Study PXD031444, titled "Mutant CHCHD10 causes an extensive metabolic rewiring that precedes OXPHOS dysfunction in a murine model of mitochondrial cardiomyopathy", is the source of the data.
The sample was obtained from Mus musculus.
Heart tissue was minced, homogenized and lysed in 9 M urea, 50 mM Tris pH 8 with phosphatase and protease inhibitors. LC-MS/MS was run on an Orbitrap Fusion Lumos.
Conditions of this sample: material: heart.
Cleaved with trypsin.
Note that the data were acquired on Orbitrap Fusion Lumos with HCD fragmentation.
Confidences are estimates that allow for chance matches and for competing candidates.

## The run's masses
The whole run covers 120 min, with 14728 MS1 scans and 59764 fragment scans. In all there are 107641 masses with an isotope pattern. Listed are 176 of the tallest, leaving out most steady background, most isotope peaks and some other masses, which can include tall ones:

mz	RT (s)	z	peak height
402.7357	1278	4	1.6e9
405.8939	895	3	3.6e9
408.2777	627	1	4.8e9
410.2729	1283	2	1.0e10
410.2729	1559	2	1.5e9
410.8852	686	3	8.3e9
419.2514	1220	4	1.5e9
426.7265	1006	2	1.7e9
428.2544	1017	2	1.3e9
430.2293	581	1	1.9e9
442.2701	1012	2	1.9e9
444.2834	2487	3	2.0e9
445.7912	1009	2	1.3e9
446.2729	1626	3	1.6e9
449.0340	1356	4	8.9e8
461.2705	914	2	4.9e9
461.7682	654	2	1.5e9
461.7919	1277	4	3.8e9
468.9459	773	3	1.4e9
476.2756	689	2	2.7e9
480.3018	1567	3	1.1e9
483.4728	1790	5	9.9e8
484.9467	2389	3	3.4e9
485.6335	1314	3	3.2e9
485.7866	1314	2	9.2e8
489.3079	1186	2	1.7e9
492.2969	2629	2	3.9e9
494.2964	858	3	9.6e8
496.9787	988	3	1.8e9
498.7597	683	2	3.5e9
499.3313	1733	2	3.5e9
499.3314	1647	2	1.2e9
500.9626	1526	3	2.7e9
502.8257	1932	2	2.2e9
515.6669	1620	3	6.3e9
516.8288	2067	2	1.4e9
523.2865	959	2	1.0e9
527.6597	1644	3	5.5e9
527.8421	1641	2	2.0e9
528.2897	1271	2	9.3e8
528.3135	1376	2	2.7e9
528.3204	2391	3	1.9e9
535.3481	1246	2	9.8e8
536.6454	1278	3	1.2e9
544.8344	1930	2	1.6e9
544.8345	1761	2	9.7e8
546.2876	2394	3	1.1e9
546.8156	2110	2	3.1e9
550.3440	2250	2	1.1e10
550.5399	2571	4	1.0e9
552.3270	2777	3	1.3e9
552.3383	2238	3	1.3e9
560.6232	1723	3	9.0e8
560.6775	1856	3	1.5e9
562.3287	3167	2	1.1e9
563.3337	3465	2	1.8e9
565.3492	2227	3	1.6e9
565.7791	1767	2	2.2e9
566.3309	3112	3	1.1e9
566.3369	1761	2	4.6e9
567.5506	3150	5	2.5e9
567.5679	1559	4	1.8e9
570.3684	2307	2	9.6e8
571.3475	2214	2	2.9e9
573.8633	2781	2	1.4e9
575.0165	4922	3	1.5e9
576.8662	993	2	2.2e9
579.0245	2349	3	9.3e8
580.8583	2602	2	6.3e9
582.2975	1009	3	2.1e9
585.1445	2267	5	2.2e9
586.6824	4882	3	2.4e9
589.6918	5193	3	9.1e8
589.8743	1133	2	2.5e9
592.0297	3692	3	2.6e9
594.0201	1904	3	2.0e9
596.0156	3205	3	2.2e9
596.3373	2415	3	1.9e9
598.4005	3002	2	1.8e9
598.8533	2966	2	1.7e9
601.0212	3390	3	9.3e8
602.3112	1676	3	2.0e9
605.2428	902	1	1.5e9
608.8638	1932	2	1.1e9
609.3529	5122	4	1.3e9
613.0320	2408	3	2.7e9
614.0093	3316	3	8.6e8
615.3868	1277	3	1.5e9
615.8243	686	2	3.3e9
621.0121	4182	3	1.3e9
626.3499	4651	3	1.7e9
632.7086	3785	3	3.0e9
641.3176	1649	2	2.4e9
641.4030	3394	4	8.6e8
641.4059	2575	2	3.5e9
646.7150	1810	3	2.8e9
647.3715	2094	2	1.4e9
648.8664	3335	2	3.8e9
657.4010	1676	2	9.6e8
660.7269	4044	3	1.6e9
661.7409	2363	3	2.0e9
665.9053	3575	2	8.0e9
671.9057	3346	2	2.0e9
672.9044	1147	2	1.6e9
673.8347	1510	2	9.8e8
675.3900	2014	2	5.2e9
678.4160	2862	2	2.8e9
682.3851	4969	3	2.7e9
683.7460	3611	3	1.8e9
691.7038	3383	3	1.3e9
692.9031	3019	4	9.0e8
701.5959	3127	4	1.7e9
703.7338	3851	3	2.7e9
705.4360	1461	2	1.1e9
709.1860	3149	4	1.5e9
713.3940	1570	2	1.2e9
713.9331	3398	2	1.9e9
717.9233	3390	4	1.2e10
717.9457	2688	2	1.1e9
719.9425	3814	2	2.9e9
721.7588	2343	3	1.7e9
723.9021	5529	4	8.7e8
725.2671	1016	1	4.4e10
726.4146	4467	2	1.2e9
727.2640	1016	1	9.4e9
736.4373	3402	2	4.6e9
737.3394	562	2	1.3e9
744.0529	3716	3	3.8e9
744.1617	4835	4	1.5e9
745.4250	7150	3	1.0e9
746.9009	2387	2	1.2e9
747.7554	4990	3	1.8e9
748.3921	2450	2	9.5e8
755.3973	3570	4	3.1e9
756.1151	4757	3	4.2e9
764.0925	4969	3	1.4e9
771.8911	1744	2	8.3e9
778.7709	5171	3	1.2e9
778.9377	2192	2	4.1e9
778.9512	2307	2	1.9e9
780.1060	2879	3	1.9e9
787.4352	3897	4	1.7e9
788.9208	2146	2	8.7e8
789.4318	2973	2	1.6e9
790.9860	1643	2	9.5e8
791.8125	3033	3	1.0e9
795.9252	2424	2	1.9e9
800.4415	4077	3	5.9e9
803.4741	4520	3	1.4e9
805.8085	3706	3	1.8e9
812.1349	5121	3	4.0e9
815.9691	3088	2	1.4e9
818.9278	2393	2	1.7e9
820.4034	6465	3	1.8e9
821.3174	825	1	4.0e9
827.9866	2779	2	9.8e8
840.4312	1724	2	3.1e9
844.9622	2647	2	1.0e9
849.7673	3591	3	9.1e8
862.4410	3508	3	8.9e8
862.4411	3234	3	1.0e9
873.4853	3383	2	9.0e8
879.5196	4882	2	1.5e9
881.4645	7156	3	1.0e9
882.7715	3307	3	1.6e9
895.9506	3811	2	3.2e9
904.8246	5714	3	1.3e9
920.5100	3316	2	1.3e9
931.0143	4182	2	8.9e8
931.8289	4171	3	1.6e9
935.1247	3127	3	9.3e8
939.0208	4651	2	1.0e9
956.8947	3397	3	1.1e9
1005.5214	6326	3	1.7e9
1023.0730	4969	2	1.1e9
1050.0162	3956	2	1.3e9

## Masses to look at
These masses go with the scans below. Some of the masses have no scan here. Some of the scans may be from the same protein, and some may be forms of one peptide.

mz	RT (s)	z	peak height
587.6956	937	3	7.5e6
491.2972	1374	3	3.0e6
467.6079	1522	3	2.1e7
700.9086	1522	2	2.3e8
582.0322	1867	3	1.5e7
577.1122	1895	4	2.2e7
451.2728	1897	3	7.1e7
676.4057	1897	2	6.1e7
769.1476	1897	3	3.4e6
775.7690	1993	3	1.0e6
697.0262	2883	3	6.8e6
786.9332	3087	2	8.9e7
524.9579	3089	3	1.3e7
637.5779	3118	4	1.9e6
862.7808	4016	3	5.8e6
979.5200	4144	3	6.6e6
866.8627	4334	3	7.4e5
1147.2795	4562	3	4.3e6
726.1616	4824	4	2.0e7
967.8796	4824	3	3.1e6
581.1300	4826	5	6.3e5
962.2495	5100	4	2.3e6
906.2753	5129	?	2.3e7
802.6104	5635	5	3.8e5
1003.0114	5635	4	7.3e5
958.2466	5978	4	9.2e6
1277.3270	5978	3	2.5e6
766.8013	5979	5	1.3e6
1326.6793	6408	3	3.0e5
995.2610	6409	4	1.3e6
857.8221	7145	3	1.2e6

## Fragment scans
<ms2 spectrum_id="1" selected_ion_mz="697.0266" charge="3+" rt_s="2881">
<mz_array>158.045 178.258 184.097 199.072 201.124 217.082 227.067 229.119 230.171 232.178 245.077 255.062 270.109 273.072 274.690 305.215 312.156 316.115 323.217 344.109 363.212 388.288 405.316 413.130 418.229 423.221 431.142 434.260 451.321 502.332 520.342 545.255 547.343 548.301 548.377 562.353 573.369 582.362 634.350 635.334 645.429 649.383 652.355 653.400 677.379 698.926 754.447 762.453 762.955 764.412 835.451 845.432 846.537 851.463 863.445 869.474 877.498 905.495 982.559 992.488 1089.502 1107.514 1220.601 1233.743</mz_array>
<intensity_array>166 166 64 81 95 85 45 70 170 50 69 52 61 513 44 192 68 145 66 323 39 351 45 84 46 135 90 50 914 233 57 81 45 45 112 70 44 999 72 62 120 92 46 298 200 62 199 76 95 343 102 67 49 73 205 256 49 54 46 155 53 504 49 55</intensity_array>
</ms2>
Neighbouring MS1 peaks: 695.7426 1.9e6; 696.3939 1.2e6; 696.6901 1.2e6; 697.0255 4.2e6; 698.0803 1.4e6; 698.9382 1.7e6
Potential peptides:
1. [TMTpro]-GDASK[Succinyl]EDIDTAMK[TMTpro] (90%)
Peak annotations:
DT-H2O internal: 199.072
DI-CO internal: 201.124
DT internal: 217.082
ED-H2O internal: 227.067
DI internal: 229.119
ED internal: 245.077
tag ion: 305.215
b5-H2O++: 423.221
y1: 451.321
b7-H2O++: 545.255
b3: 548.301
y2: 582.362
b4: 635.334
y3: 653.400
y4: 754.447
a5: 835.451
b5-H2O: 845.432
y5-H2O: 851.463
b5: 863.445
y5: 869.474
y6: 982.559
b6: 992.488
b7-H2O: 1089.502
b7: 1107.514
b8: 1220.601

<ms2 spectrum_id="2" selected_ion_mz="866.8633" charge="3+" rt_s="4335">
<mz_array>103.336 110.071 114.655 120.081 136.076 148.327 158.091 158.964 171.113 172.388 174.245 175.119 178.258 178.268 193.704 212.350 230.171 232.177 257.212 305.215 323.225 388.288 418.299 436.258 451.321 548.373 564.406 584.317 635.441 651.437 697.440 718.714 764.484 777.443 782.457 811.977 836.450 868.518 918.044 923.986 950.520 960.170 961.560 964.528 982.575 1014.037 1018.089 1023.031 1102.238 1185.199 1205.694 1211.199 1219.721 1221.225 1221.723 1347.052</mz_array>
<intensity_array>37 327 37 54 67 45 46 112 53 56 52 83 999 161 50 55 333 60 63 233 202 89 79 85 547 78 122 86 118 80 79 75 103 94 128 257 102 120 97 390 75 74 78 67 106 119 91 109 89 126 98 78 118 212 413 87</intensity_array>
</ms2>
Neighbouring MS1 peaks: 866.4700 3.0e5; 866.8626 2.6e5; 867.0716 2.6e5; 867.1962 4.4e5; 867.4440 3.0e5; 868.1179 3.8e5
Potential peptides:
1. SK[TMTpro]QEALK[TMTpro]NDLVEALK[TMTpro] (99%)
Peak annotations:
tag ion: 305.215
y1: 451.321
y2: 564.406
y3: 635.441
b7++: 697.440
y4: 764.484
b4: 777.443
b9++: 811.977
b10++: 868.518
b11++: 918.044
b6: 961.560
b12++: 982.575
b13++: 1018.089
y8: 1205.694

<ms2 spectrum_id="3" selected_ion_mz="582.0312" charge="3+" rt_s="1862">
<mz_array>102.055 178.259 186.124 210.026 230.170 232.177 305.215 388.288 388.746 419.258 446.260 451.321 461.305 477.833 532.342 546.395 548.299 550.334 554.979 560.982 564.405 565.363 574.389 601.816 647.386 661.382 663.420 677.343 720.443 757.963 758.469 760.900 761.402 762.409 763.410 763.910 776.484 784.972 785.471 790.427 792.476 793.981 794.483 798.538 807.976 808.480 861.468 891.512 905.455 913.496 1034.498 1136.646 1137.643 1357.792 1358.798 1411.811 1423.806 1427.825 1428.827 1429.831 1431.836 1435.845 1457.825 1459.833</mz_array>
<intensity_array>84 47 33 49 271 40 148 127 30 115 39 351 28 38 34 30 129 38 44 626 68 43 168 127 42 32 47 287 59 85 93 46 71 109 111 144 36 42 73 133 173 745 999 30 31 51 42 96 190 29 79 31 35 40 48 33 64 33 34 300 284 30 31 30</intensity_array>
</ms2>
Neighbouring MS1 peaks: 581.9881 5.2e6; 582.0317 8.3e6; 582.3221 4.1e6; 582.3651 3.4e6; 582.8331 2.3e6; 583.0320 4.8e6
Potential peptides:
1. [TMTpro]-NLEEAK[TMTpro]K[TMTpro] (90%)
Peak annotations:
E immonium: 102.055
tag ion: 305.215
b1: 419.258
y1: 451.321
y3++: 477.833
b2: 532.342
b6++: 647.386
b3: 661.382
y6++: 663.420
b4: 790.427
b5: 861.468

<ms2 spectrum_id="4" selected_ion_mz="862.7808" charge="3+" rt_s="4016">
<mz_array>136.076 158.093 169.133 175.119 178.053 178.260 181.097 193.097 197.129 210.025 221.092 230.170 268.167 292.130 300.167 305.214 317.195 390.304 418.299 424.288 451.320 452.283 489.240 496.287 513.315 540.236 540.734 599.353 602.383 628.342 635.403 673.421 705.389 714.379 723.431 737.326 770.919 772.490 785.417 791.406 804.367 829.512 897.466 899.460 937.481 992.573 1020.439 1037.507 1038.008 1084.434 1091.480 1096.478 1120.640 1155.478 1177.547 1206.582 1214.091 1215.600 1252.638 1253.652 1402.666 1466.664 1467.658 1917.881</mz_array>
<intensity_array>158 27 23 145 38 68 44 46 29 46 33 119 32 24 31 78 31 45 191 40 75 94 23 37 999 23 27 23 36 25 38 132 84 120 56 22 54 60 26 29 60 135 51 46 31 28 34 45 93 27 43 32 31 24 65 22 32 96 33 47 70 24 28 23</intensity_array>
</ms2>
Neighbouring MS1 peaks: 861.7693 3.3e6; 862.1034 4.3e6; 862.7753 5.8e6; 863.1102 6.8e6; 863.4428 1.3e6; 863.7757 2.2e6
Potential peptides:
1. [TMTpro]-FFDANYDGK[TMTpro]EYDPVAAR (99%)
Peak annotations:
Y immonium: 136.076
y1-NH3: 158.093
PV-CO internal: 169.133
y1: 175.119
PV internal: 197.129
PVA internal: 268.167
y3-NH3: 300.167
tag ion: 305.214
y3: 317.195
a1: 424.288
b1: 452.283
y5-NH3: 496.287
y5: 513.315
b2: 599.353
y6: 628.342
y10++: 705.389
b3: 714.379
b4: 785.417
y7: 791.406
b5: 899.460
b12++: 1037.507
b12++ isotope: 1038.008
b7: 1177.547
Probably co-isolated: [TMTpro]-IPSAVGYQPTLATDMGTM[Oxidation]QER (3+, m/z 862.77): b3 602.383, b4 673.421, y6 737.326, b5 772.490, b6 829.512, b7 992.573, y9 1084.434, b8 1120.640, y10 1155.478, y13 1466.664

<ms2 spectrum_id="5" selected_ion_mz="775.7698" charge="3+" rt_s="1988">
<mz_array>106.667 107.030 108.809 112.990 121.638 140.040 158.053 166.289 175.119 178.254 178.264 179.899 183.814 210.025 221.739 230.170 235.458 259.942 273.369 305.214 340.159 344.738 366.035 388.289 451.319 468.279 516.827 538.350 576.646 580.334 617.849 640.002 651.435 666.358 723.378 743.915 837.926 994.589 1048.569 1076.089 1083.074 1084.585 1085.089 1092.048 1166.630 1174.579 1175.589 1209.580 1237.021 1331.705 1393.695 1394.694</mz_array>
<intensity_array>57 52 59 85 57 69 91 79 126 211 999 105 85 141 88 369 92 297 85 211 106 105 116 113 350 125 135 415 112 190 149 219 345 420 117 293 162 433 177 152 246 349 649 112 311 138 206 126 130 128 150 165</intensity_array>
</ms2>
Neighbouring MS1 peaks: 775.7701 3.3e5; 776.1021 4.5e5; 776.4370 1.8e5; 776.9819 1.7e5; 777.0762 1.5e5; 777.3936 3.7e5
Potential peptides:
1. [TMTpro]-YSGK[TMTpro]DGN[Deamidated]NTQLSK[TMTpro] (98%)
Peak annotations:
tag ion: 305.214
y1: 451.319
b1: 468.279
y2: 538.350
b5++: 580.334
y3: 651.435
b7++: 666.358
b8++: 723.378
b10++: 837.926
y6: 994.589
y8: 1166.630
b7: 1331.705

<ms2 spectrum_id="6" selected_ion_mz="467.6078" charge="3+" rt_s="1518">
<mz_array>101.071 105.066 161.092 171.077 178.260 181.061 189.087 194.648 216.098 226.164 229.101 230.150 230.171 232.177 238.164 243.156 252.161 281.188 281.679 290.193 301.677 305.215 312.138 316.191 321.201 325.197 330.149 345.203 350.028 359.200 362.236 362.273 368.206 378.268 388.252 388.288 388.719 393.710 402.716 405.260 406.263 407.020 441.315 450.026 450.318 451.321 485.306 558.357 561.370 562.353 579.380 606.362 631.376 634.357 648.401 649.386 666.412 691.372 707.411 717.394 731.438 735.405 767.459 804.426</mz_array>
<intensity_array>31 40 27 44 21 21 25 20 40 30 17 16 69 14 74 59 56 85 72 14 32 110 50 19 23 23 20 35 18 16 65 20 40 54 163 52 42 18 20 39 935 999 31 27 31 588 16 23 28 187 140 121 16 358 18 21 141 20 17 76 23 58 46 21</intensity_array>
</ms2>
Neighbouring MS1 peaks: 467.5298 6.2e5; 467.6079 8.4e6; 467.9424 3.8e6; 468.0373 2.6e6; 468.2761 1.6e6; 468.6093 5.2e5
Potential peptides:
1. [TMTpro]-TPMTSQK[TMTpro] (99%)
Peak annotations:
Q immonium: 101.071
TS-CO internal: 161.092
TS-H2O internal: 171.077
TS internal: 189.087
SQ internal: 216.098
y1++: 226.164
PM internal: 229.101
y2-NH3++: 281.679
y2++: 290.193
tag ion: 305.215
PMT-H2O internal: 312.138
y3-NH3++: 325.197
PMT internal: 330.149
a1: 378.268
b1: 406.263
y1: 451.321
b2-H2O: 485.306
y2-H2O: 561.370
y2-NH3: 562.353
y2: 579.380
a3: 606.362
b3: 634.357
y3-H2O: 648.401
y3-NH3: 649.386
y3: 666.412
a4: 707.411
b4-H2O: 717.394
b4: 735.405
y4: 767.459
b5-H2O: 804.426

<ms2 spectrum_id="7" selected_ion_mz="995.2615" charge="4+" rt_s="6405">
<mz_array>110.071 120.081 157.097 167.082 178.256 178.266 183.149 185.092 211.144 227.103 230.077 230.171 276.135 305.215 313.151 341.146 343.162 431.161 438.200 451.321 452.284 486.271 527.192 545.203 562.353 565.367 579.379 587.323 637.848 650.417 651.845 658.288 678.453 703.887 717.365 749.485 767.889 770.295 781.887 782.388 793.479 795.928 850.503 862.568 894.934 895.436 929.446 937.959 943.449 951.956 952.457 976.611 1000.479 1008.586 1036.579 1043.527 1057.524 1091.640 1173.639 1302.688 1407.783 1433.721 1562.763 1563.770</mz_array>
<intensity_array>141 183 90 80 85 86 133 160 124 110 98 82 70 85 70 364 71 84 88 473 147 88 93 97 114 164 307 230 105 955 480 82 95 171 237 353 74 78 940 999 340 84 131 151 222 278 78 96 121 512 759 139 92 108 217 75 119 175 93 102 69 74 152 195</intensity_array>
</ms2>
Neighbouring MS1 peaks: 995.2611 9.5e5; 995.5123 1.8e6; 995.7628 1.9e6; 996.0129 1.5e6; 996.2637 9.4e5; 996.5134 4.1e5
Potential peptides:
1. [TMTpro]-FILDGWHEMEPENPLFQPSPSMN[Deamidated]NLVAQK[TMTpro] (95%)
Peak annotations:
H immonium: 110.071
F immonium: 120.081
PS-CO internal: 157.097
PS-H2O internal: 167.082
PL-CO internal: 183.149
PS internal: 185.092
PL internal: 211.144
EP internal: 227.103
N[Deamidated]N internal: 230.077
FQ internal: 276.135
tag ion: 305.215
QPS internal: 313.151
PEN internal: 341.146
N[Deamidated]NL internal: 343.162
PSMN[Deamidated] internal: 431.161
PENP internal: 438.200
y1: 451.321
b1: 452.284
PLFQ internal: 486.271
HEME internal: 527.192
PSMN[Deamidated]N internal: 545.203
y2-NH3: 562.353
b2: 565.367
y2: 579.379
b7++: 587.323
y3: 650.417
b8++: 651.845
PSMN[Deamidated]NL internal: 658.288
b3: 678.453
y10++: 703.887
b9++: 717.365
y4: 749.485
b10++: 781.887
b10++ isotope: 782.388
b4: 793.479
y12++: 795.928
b5: 850.503
y5: 862.568
b12++: 894.934
b12++ isotope: 895.436
b13-NH3++: 943.449
b13++: 951.956
b13++ isotope: 952.457
y6: 976.611
b14++: 1000.479
a6: 1008.586
b6: 1036.579
y7: 1091.640
b7: 1173.639
b8: 1302.688
b9: 1433.721
b10: 1562.763
b10 isotope: 1563.770

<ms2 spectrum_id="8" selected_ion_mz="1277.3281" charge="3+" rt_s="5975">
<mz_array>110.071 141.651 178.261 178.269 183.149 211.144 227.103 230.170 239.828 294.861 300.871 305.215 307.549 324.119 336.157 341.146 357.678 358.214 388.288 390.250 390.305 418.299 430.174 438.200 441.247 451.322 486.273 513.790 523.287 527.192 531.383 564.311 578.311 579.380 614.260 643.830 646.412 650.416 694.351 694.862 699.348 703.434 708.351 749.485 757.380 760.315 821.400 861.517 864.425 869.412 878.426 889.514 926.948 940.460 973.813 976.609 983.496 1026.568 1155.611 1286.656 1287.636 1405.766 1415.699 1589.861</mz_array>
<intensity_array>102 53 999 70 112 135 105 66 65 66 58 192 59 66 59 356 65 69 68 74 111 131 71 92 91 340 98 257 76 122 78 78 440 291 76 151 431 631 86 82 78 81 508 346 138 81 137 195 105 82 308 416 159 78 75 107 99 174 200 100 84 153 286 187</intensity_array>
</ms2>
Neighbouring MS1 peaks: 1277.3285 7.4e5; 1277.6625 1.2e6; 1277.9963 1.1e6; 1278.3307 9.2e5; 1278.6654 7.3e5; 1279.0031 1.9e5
Against scan 7, this peptide measures about 148.05 Da lighter. The peaks in common include scan 7's y1, y2, y3, y4 and y6.
Potential peptides:
1. [TMTpro]-ILDGWHEMEPENPLFQPSPSMNNLVAQK[TMTpro] (99%)
Peak annotations:
H immonium: 110.071
PL-CO internal: 183.149
PL internal: 211.144
EP internal: 227.103
tag ion: 305.215
PEN internal: 341.146
PLF internal: 358.214
a1: 390.305
b1: 418.299
PSMN internal: 430.174
PENP internal: 438.200
NNLV internal: 441.247
y1: 451.322
PLFQ internal: 486.273
b6++: 513.790
HEME internal: 527.192
b2: 531.383
b7++: 578.311
y2: 579.380
PSPSMN internal: 614.260
b8++: 643.830
b3: 646.412
y3: 650.416
b9-H2O++: 699.348
b4: 703.434
b9++: 708.351
y4: 749.485
b11++: 821.400
a5: 861.517
b12-H2O++: 869.412
b12++: 878.426
b5: 889.514
b13++: 926.948
y6: 976.609
b14++: 983.496
b6: 1026.568
b7: 1155.611
b8: 1286.656
y10: 1405.766
b9: 1415.699
y12: 1589.861

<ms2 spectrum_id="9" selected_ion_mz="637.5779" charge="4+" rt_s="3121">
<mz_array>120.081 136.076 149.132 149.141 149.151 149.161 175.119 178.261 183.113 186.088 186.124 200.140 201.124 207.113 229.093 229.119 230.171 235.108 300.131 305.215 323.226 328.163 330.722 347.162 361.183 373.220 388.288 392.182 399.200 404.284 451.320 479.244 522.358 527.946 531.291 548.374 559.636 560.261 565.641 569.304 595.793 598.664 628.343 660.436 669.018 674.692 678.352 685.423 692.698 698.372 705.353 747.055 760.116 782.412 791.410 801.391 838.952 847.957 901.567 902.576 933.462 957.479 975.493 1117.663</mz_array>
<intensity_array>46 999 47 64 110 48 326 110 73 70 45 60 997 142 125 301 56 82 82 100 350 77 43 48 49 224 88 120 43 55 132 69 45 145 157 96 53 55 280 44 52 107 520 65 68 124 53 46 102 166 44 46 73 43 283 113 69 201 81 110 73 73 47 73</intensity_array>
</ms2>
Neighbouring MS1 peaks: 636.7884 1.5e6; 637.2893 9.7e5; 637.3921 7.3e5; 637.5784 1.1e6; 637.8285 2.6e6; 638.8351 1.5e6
Potential peptides: none found

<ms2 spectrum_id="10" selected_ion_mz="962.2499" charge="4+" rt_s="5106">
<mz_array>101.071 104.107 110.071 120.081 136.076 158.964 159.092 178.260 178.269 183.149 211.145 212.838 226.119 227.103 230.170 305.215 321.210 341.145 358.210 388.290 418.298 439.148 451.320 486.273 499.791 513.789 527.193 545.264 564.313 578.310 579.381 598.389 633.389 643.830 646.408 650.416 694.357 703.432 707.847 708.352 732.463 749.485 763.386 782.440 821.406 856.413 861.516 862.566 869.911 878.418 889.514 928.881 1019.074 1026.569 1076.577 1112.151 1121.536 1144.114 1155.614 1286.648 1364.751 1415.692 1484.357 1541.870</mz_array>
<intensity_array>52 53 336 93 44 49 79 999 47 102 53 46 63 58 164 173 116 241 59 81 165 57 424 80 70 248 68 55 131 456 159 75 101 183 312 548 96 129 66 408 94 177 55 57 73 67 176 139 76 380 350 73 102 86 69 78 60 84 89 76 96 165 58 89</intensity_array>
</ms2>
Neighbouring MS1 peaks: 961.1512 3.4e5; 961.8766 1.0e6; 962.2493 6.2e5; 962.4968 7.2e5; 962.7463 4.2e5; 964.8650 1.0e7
Compared with scan 8, this peptide measures about 16.01 Da heavier. Shared peaks include scan 8's b9, b9++, b11++, b12++, y1, y2, y3 and y4.
Potential peptides:
1. [TMTpro]-ILDGWHEMEPENPLFQPSPSM[Oxidation]NNLVAQK[TMTpro] (70%)
2. [TMTpro]-ILDGWHEMEPENP[Oxidation]LFQPSPSMNNLVAQK[TMTpro] (5%)
3. [TMTpro]-ILDGWHEMEPENPLFQP[Oxidation]SPSMNNLVAQK[TMTpro] (5%)
4. [TMTpro]-ILDGWHEMEPENPLFQPSP[Oxidation]SMNNLVAQK[TMTpro] (5%)
Same sequence; the site is what is uncertain.
Peak annotations for the first candidate:
Q immonium: 101.071
H immonium: 110.071
F immonium: 120.081
W immonium: 159.092
PL-CO internal: 183.149
PL internal: 211.145
QP internal: 226.119
EP internal: 227.103
tag ion: 305.215
PEN internal: 341.145
PLF internal: 358.210
b1: 418.298
y1: 451.320
PLFQ internal: 486.273
b6++: 513.789
HEME internal: 527.193
b7++: 578.310
y2: 579.381
y3-NH3: 633.389
b8++: 643.830
b3: 646.408
y3: 650.416
b4: 703.432
b9++: 708.352
y4-NH3: 732.463
y4: 749.485
b11++: 821.406
a5: 861.516
y5: 862.566
b12-NH3++: 869.911
b12++: 878.418
b5: 889.514
b6: 1026.569
b7: 1155.614
b8: 1286.648
b9: 1415.692
y12-CH4SO: 1541.870

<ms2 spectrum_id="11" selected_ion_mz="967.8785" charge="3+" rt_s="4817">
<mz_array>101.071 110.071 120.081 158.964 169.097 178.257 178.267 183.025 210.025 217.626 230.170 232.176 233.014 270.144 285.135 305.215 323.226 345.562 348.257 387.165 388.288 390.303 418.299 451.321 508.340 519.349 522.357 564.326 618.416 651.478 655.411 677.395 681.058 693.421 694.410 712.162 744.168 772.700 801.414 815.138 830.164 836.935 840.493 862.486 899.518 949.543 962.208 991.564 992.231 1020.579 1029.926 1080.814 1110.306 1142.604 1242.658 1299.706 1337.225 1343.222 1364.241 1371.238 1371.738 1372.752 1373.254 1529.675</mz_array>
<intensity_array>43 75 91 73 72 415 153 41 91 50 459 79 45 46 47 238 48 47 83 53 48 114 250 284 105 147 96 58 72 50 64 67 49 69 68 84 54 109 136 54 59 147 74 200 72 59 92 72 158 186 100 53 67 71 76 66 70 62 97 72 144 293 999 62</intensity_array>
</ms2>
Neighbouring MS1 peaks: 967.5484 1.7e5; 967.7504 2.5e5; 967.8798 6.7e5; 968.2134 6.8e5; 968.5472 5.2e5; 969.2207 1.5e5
Potential peptides:
1. [TMTpro]-LTVEDLEK[TMTpro]ERDFYFGK[TMTpro] (99%)
Peak annotations:
F immonium: 120.081
tag ion: 305.215
a1: 390.303
b1: 418.299
y1: 451.321
y2: 508.340
b2: 519.349
b3: 618.416
y3: 655.411
b5: 862.486
y9++: 899.518
prec-NH3+++: 962.208
y11++: 1020.579
y13++: 1142.604
y15++: 1242.658

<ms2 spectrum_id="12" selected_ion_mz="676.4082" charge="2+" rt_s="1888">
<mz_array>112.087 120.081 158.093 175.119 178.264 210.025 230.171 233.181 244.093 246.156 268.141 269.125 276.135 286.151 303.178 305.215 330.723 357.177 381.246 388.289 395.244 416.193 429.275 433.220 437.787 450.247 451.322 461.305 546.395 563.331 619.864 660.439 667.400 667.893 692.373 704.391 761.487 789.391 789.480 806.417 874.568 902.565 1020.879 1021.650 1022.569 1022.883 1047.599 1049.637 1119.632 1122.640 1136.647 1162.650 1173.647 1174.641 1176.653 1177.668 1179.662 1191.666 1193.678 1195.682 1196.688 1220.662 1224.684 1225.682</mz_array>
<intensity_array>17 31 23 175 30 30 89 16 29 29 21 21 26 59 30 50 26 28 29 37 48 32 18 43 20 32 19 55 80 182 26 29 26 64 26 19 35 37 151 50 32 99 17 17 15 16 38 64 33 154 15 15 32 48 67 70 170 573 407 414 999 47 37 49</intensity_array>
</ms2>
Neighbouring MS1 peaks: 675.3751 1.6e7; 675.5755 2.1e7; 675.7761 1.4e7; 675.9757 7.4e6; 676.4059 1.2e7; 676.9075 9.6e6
Potential peptides:
1. LK[TMTpro]NELFQR (99%)
Peak annotations:
R-NH3 immonium: 112.087
F immonium: 120.081
y1-NH3: 158.093
y1: 175.119
y2-NH3: 286.151
y2: 303.178
tag ion: 305.215
NEL internal: 357.177
b4++: 395.244
y3-NH3: 433.220
y3: 450.247
b2: 546.395
y4: 563.331
y7++: 619.864
b3: 660.439
prec-H2O++: 667.400
prec-NH3++: 667.893
y5: 692.373
a4: 761.487
y6-NH3: 789.391
b4: 789.480
y6: 806.417
a5: 874.568
b5: 902.565
b6: 1049.637

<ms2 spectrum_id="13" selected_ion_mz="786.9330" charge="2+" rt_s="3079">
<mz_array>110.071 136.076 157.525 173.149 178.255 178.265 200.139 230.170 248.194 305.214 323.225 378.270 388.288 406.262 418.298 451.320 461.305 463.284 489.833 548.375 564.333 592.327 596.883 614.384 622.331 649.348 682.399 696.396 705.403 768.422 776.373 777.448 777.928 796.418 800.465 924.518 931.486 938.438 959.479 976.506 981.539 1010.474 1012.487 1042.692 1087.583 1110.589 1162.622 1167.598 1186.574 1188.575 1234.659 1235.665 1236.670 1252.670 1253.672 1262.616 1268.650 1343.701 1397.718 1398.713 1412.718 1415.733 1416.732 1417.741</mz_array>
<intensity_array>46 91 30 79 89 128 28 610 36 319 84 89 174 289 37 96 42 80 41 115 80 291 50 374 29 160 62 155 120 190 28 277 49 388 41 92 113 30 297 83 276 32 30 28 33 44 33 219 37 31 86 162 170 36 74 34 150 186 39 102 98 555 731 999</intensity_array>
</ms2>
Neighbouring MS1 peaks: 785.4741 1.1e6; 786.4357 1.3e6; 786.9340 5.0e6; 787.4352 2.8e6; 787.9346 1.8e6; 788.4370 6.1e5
Potential peptides:
1. [TMTpro]-TGEGFYK[TMTpro]Y (99%)
Peak annotations:
Y immonium: 136.076
tag ion: 305.214
a1: 378.270
b1: 406.262
b2: 463.284
a3: 564.333
b3: 592.327
y2: 614.384
b4: 649.348
b7++: 696.396
a5: 768.422
y3: 777.448
prec-H2O++: 777.928
b5: 796.418
GFYK[TMTpro] internal: 800.465
y4: 924.518
a6: 931.486
b6: 959.479
y5: 981.539
y6: 1110.589
y7: 1167.598

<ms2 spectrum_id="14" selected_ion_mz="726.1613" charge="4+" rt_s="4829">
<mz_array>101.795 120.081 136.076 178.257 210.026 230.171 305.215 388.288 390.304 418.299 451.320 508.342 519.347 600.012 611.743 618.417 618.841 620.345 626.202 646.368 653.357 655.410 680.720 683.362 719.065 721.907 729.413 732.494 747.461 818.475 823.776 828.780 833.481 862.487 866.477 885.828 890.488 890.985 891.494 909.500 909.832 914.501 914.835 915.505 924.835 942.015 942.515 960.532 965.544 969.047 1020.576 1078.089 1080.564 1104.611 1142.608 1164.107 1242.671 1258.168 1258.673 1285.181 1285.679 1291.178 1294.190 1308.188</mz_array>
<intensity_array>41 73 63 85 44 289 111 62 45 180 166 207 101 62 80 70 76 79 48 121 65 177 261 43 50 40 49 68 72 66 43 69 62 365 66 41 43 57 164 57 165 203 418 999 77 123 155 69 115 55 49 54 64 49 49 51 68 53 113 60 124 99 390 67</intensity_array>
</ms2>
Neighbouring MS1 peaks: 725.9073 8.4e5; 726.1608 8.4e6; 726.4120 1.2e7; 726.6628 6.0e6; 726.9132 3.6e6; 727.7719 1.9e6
Same neutral mass as scan 11, in a different charge state and at about the same time. Shared peaks include scan 11's b3, b5, y1, y2, y3, y11++, y13++ and y15++.
Potential peptides:
1. [TMTpro]-LTVEDLEK[TMTpro]ERDFYFGK[TMTpro] (99%)
Peak annotations:
F immonium: 120.081
Y immonium: 136.076
tag ion: 305.215
a1: 390.304
b1: 418.299
y1: 451.320
y2: 508.342
b2: 519.347
y9+++: 600.012
b3: 618.417
y7++: 618.841
b11+++: 646.368
y3: 655.410
y11+++: 680.720
y8++: 683.362
y12+++: 719.065
prec-NH3++++: 721.907
b4: 747.461
y4: 818.475
y15+++: 828.780
b9++: 833.481
b5: 862.487
b11-NH3++: 960.532
y5: 965.544
b11++: 969.047
y11++: 1020.576
y12++: 1078.089
y6: 1080.564
b7: 1104.611
y13++: 1142.608
y15++: 1242.671

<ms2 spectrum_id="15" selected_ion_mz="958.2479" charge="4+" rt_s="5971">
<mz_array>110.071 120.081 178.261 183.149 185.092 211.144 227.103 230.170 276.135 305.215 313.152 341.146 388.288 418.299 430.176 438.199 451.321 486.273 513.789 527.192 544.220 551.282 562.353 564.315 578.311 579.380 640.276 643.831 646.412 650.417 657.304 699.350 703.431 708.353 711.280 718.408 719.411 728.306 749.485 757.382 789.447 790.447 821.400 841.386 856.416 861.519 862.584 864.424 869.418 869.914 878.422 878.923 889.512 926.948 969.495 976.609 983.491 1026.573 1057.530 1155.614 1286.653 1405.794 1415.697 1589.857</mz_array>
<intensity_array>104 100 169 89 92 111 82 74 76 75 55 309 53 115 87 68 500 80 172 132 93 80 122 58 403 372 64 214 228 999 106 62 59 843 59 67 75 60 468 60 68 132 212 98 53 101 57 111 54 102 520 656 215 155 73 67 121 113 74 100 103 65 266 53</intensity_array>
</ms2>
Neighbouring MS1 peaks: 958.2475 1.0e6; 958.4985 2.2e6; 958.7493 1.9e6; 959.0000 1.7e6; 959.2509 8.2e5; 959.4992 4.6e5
Same neutral mass as scan 8, in a different charge state and at about the same time. The peaks in common include that scan's b14++, y1, y2, y3, y4, y6, y10 and y12.
Potential peptides:
1. [TMTpro]-ILDGWHEMEPENPLFQPSPSMNNLVAQK[TMTpro] (99%)
Peak annotations:
H immonium: 110.071
F immonium: 120.081
PL-CO internal: 183.149
PS internal: 185.092
PL internal: 211.144
EP internal: 227.103
FQ internal: 276.135
tag ion: 305.215
QPS internal: 313.152
PEN internal: 341.146
b1: 418.299
PSMN internal: 430.176
PENP internal: 438.199
y1: 451.321
PLFQ internal: 486.273
b6++: 513.789
HEME internal: 527.192
PSMNN internal: 544.220
PENPL internal: 551.282
y2-NH3: 562.353
b7++: 578.311
y2: 579.380
b8++: 643.831
b3: 646.412
y3: 650.417
PSMNNL internal: 657.304
b9-H2O++: 699.350
b4: 703.431
b9++: 708.353
y4: 749.485
b11++: 821.400
a5: 861.519
b12-H2O++: 869.418
b12-NH3++: 869.914
b12++: 878.422
b12++ isotope: 878.923
b5: 889.512
b13++: 926.948
y6: 976.609
b14++: 983.491
b6: 1026.573
b7: 1155.614
b8: 1286.653
y10: 1405.794
b9: 1415.697
y12: 1589.857

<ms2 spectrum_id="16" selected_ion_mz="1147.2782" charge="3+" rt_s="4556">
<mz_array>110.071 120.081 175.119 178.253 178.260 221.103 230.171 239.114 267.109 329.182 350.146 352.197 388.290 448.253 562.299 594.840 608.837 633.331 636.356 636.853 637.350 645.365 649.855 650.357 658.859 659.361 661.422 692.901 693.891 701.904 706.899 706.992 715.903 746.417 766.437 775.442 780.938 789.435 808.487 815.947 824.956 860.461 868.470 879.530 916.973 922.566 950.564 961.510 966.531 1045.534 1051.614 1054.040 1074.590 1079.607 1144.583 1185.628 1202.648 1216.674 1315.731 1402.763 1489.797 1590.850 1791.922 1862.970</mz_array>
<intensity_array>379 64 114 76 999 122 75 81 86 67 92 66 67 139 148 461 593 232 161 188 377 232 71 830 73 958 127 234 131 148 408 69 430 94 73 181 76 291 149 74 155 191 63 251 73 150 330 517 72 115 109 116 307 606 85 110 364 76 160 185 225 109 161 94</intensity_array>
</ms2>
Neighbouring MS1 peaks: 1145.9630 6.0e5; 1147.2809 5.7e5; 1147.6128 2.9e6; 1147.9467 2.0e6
Potential peptides:
1. LDK[TMTpro]FAAEHTIFASNTSSLQITNIANATTR (99%)
Peak annotations:
H immonium: 110.071
F immonium: 120.081
y1: 175.119
HT-H2O internal: 221.103
HT internal: 239.114
EH internal: 267.109
SLQ internal: 329.182
HTI internal: 352.197
y4: 448.253
y5: 562.299
b8++: 608.837
y6: 633.331
y12-NH3++: 649.855
b9-H2O++: 650.357
b9++: 659.361
b3: 661.422
b10-H2O++: 706.899
b10++: 715.903
y7: 746.417
DK[TMTpro]FA internal: 766.437
b11++: 789.435
b4: 808.487
b12-H2O++: 815.947
b12++: 824.956
y8: 860.461
b13++: 868.470
b5: 879.530
b14-NH3++: 916.973
a6: 922.566
b6: 950.564
y9: 961.510
a7: 1051.614
b17-H2O++: 1054.040
y10: 1074.590
b7: 1079.607
y11-NH3: 1185.628
y11: 1202.648
b8: 1216.674
y12: 1315.731
y13: 1402.763
y14: 1489.797
y15: 1590.850
y17: 1791.922
y18: 1862.970

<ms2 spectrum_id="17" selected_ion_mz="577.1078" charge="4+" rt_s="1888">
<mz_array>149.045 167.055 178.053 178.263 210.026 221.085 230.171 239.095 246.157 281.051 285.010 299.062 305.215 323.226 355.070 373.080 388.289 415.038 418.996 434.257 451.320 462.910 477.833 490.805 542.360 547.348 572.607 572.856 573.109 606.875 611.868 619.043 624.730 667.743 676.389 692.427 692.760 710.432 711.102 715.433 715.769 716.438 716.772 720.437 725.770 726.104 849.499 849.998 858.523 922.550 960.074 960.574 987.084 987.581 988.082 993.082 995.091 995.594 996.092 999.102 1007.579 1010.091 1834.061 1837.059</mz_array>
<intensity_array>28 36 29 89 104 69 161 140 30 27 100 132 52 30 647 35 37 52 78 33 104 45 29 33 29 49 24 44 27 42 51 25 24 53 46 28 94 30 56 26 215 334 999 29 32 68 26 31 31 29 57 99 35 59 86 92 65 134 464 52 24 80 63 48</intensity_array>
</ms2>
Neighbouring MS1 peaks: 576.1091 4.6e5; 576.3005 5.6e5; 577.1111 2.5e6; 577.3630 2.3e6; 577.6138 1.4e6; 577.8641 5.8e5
Potential peptides:
1. [TMTpro]-EK[TMTpro]NLEEAK[TMTpro]K[TMTpro] (90%)
Peak annotations:
tag ion: 305.215
b1: 434.257
y1: 451.320
y3++: 477.833
b3++: 490.805
y4++: 542.360
b4++: 547.348
prec-H2O++++: 572.607
prec-NH3++++: 572.856
prec-NH3++++ isotope: 573.109
y5++: 606.875
b5++: 611.868
b8+++: 619.043
y8+++: 624.730
b6++: 676.389
y7++: 720.437

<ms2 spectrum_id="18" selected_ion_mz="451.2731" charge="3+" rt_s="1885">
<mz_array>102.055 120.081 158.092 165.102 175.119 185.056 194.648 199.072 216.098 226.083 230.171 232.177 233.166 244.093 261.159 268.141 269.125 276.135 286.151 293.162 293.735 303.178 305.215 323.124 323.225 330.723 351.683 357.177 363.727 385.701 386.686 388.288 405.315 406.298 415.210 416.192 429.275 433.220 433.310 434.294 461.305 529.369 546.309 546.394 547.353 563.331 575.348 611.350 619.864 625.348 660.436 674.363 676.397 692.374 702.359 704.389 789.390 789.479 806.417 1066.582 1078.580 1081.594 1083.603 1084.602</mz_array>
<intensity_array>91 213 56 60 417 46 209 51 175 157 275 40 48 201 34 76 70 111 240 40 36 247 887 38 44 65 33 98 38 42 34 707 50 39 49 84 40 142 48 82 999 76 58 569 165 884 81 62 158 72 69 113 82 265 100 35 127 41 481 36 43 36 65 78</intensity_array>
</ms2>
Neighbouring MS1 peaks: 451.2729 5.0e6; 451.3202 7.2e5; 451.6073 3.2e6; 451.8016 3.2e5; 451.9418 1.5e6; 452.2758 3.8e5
The same neutral mass as scan 12, in a different charge state and at about the same time. Shared peaks include scan 12's b3, b4, y1, y2, y4, y5, y6 and y7++.
Potential peptides:
1. LK[TMTpro]NELFQR (99%)
Peak annotations:
E immonium: 102.055
F immonium: 120.081
y1-NH3: 158.092
y1: 175.119
NE-CO internal: 216.098
NE-H2O internal: 226.083
LF-CO internal: 233.166
NE internal: 244.093
LF internal: 261.159
FQ internal: 276.135
y2-NH3: 286.151
y2: 303.178
tag ion: 305.215
b3++: 330.723
NEL internal: 357.177
y3-NH3: 433.220
b2-NH3: 529.369
y4-NH3: 546.309
b2: 546.394
K[TMTpro]N internal: 547.353
y4: 563.331
y7-NH3++: 611.350
y7++: 619.864
b3: 660.436
y5-H2O: 674.363
K[TMTpro]NE internal: 676.397
y5: 692.374
y6-NH3: 789.390
b4: 789.479
y6: 806.417

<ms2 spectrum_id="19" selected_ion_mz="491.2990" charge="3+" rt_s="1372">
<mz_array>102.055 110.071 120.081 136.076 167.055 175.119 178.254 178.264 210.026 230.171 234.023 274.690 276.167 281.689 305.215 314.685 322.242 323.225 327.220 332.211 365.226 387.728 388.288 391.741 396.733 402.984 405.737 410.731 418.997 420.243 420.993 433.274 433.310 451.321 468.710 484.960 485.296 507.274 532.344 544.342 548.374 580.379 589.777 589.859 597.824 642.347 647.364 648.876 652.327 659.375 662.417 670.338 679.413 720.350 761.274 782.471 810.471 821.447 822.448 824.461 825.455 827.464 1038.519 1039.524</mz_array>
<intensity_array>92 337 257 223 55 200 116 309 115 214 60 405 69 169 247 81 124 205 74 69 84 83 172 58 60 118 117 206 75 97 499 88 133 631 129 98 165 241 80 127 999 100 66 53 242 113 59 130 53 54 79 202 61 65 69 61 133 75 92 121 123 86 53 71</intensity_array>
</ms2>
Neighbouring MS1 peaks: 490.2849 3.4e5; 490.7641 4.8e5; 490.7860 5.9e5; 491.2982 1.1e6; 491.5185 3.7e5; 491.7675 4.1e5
Potential peptides:
1. K[TMTpro]FTENPK[TMTpro] (35%)
2. [TMTpro]-KFTENPK[TMTpro] (15%)
Same sequence; the site is what is uncertain.
Peak annotations for the first candidate:
E immonium: 102.055
F immonium: 120.081
y2++: 274.690
b2-H2O++: 281.689
tag ion: 305.215
b3-H2O++: 332.211
b4-H2O++: 396.733
b4++: 405.737
y1-H2O: 433.310
y1: 451.321
prec-H2O+++: 485.296
y2: 548.374
b2: 580.379
y3: 662.417
a4: 782.471
b4: 810.471

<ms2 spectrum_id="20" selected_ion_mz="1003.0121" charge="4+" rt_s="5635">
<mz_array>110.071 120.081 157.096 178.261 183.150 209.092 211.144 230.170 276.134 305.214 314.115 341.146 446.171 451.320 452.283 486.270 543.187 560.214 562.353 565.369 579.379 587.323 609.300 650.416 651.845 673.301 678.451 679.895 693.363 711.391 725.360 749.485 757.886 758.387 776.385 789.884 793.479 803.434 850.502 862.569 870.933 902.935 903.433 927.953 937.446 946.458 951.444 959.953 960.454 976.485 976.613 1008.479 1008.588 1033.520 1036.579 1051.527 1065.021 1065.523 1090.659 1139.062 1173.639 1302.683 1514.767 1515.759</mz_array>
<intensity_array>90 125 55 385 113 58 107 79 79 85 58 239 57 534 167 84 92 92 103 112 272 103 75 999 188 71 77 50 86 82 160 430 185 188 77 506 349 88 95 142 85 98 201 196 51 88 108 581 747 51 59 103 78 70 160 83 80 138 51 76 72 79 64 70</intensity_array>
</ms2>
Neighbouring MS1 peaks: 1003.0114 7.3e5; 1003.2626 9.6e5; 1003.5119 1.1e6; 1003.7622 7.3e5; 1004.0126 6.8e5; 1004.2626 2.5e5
Against scan 7, the neutral mass is about 31.00 Da heavier. Recurring here: scan 7's b8, b8++, y1, y2, y3, y4, y5 and y6.
Potential peptides:
1. [TMTpro]-FILDGWHEM[Oxidation]EPENPLFQPSPSM[Oxidation]NNLVAQK[TMTpro] (99%)
Peak annotations:
H immonium: 110.071
F immonium: 120.081
PL-CO internal: 183.150
PL internal: 211.144
FQ internal: 276.134
tag ion: 305.214
PEN internal: 341.146
PSM[Oxidation]N internal: 446.171
y1: 451.320
b1: 452.283
PLFQ internal: 486.270
HEM[Oxidation]E internal: 543.187
PSM[Oxidation]NN internal: 560.214
y2-NH3: 562.353
b2: 565.369
y2: 579.379
b7++: 587.323
y3: 650.416
b8++: 651.845
PSM[Oxidation]NNL internal: 673.301
b3: 678.451
y10++: 711.391
b9++: 725.360
y4: 749.485
b10++: 789.884
b4: 793.479
y12++: 803.434
b5: 850.502
y5: 862.569
b12++: 902.935
b12++ isotope: 903.433
b13-NH3++: 951.444
b13++: 959.953
b13++ isotope: 960.454
y6: 976.613
b14++: 1008.479
a6: 1008.588
b6: 1036.579
b15++: 1065.021
b15++ isotope: 1065.523
y7: 1090.659
b7: 1173.639
b8: 1302.683
b10-CH4SO: 1514.767
b10-CH4SO isotope: 1515.759

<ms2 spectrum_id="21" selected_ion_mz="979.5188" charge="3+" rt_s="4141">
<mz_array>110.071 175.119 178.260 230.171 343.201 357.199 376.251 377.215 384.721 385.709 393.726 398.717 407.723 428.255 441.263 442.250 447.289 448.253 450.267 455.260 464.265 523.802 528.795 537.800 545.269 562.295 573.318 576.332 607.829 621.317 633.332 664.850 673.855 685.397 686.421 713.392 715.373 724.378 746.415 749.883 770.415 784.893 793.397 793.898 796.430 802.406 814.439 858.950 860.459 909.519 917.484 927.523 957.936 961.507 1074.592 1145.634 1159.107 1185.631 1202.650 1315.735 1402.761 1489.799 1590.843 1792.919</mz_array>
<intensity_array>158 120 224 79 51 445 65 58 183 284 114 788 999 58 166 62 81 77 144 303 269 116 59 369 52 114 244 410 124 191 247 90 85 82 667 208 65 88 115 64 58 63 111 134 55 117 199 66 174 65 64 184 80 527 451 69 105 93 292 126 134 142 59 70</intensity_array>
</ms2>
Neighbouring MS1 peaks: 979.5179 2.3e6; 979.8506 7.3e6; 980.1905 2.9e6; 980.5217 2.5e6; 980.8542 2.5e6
Against scan 16, this peptide measures about 503.28 Da lighter. Recurring here: scan 16's y7, y8, y9, y11, y12, y13, y14 and y15. Shifted by that mass, divided by the ion's charge: that scan's b5 to 376.251 (b1 here), b6 to 447.289 (b2 here), b7 to 576.332 (b3 here), b8 to 713.392 (b4 here), b8++ to 357.199 (b4++ here).
Potential peptides:
1. [TMTpro]-AAEHTIFASNTSSLQITNIANATTR (99%)
Peak annotations:
H immonium: 110.071
y1: 175.119
b4++: 357.199
b1: 376.251
y3: 377.215
b5-H2O++: 398.717
b5++: 407.723
b2: 447.289
y4: 448.253
b6-H2O++: 455.260
b6++: 464.265
b7-H2O++: 528.795
b7++: 537.800
y5-NH3: 545.269
y5: 562.295
b8++: 573.318
b3: 576.332
b9-H2O++: 607.829
y6: 633.332
b10-H2O++: 664.850
b10++: 673.855
a4: 685.397
b4: 713.392
b11-H2O++: 715.373
b11++: 724.378
y7: 746.415
b5-H2O: 796.430
b13-H2O++: 802.406
b5: 814.439
b14-H2O++: 858.950
y8: 860.459
b6-H2O: 909.519
b6: 927.523
y9: 961.507
b7: 1074.592
b8: 1145.634
y11-NH3: 1185.631
y11: 1202.650
y12: 1315.735
y13: 1402.761
y14: 1489.799
y15: 1590.843

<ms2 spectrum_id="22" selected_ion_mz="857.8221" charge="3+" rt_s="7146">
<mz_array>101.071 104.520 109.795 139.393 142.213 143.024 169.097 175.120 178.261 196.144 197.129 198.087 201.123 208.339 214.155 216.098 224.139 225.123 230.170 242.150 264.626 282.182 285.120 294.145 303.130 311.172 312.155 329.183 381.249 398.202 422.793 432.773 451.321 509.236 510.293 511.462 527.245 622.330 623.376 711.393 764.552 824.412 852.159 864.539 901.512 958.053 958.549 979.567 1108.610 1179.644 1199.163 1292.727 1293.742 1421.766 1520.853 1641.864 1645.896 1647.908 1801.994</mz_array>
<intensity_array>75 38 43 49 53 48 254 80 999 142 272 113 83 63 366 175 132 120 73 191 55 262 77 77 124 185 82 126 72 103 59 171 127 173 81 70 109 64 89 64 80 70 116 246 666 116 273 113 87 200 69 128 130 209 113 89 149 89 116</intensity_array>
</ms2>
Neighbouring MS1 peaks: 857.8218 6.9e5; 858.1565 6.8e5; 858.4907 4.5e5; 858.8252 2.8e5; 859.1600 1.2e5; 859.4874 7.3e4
Potential peptides:
1. QLSQSLLPAIVELAEDAK[TMTpro]WR (99%)
Peak annotations:
a1: 101.071
PA internal: 169.097
y1: 175.120
SQ-H2O internal: 198.087
LS internal: 201.123
a2: 214.155
SQ internal: 216.098
b2-H2O: 224.139
b2-NH3: 225.123
b2: 242.150
LPA internal: 282.182
SQS-H2O internal: 285.120
SQS internal: 303.130
b3-H2O: 311.172
b3-NH3: 312.155
b3: 329.183
PAIV internal: 381.249
y4++: 432.773
PAIVE internal: 510.293
b5-NH3: 527.245
PAIVEL internal: 623.376
y9++: 711.393
y4: 864.539
y13++: 901.512
y14++: 958.053
y5: 979.567
y6: 1108.610
y7: 1179.644
b19++: 1199.163
y8: 1292.727
y9: 1421.766
y10: 1520.853

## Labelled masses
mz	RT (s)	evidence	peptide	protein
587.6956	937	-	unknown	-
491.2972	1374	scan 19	K[TMTpro]FTENPK[TMTpro] (only a guess)	Hadh, if the peptide is right
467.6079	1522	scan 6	[TMTpro]-TPMTSQK[TMTpro]	Hadh
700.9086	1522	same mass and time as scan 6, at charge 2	[TMTpro]-TPMTSQK[TMTpro]	Hadh
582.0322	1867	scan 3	[TMTpro]-NLEEAK[TMTpro]K[TMTpro]	Nars1
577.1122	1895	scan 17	[TMTpro]-EK[TMTpro]NLEEAK[TMTpro]K[TMTpro]	Nars1
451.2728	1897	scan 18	LK[TMTpro]NELFQR	Hadh
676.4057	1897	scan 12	LK[TMTpro]NELFQR	Hadh
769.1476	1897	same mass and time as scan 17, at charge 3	[TMTpro]-EK[TMTpro]NLEEAK[TMTpro]K[TMTpro]	Nars1
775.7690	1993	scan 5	[TMTpro]-YSGK[TMTpro]DGN[Deamidated]NTQLSK[TMTpro]	S100a11
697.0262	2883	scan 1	[TMTpro]-GDASK[Succinyl]EDIDTAMK[TMTpro]	Hadh
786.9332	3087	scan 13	[TMTpro]-TGEGFYK[TMTpro]Y	Hadh
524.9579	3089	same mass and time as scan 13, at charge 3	[TMTpro]-TGEGFYK[TMTpro]Y	Hadh
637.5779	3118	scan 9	unknown	-
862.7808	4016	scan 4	[TMTpro]-FFDANYDGK[TMTpro]EYDPVAAR	Mapre1
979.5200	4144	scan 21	[TMTpro]-AAEHTIFASNTSSLQITNIANATTR	Hadh
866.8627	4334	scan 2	SK[TMTpro]QEALK[TMTpro]NDLVEALK[TMTpro]	Capzb (or a close relative)
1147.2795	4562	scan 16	LDK[TMTpro]FAAEHTIFASNTSSLQITNIANATTR	Hadh
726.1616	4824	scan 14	[TMTpro]-LTVEDLEK[TMTpro]ERDFYFGK[TMTpro]	Mapre1
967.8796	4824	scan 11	[TMTpro]-LTVEDLEK[TMTpro]ERDFYFGK[TMTpro]	Mapre1
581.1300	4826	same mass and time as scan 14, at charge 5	[TMTpro]-LTVEDLEK[TMTpro]ERDFYFGK[TMTpro]	Mapre1
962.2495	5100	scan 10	[TMTpro]-ILDGWHEMEPENPLFQPSPSM[Oxidation]NNLVAQK[TMTpro] (site uncertain)	Hadh
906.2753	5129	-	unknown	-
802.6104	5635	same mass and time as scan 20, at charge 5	[TMTpro]-FILDGWHEM[Oxidation]EPENPLFQPSPSM[Oxidation]NNLVAQK[TMTpro]	Hadh
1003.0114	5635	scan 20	[TMTpro]-FILDGWHEM[Oxidation]EPENPLFQPSPSM[Oxidation]NNLVAQK[TMTpro]	Hadh
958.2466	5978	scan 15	[TMTpro]-ILDGWHEMEPENPLFQPSPSMNNLVAQK[TMTpro]	Hadh
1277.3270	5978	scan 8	[TMTpro]-ILDGWHEMEPENPLFQPSPSMNNLVAQK[TMTpro]	Hadh
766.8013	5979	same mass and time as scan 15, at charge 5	[TMTpro]-ILDGWHEMEPENPLFQPSPSMNNLVAQK[TMTpro]	Hadh
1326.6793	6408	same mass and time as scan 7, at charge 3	[TMTpro]-FILDGWHEMEPENPLFQPSPSMN[Deamidated]NLVAQK[TMTpro]	Hadh
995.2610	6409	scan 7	[TMTpro]-FILDGWHEMEPENPLFQPSPSMN[Deamidated]NLVAQK[TMTpro]	Hadh
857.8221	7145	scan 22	QLSQSLLPAIVELAEDAK[TMTpro]WR	Ppp2r1a (or a close relative)

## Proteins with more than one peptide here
- Scans 1, 6, 7, 8, 10, 12, 13, 15, 16, 18, 20 and 21: 8 peptides of Hydroxyacyl-coenzyme A dehydrogenase, mitochondrial (Hadh, Q61425). These scans cover residues 126-162, 186-192, 237-249, 272-300 and 306-313 of its 314 residues. Scan 19 may belong here too.
- Scans 3 and 17: 2 peptides of Asparagine--tRNA ligase, cytoplasmic (Nars1, Q8BP47). These scans cover residues 103-111 of its 559 residues.
- Scans 4, 11 and 14: 2 peptides of Microtubule-associated protein RP/EB family member 1 (Mapre1, Q61166). These scans cover residues 114-130 and 205-220 of its 268 residues.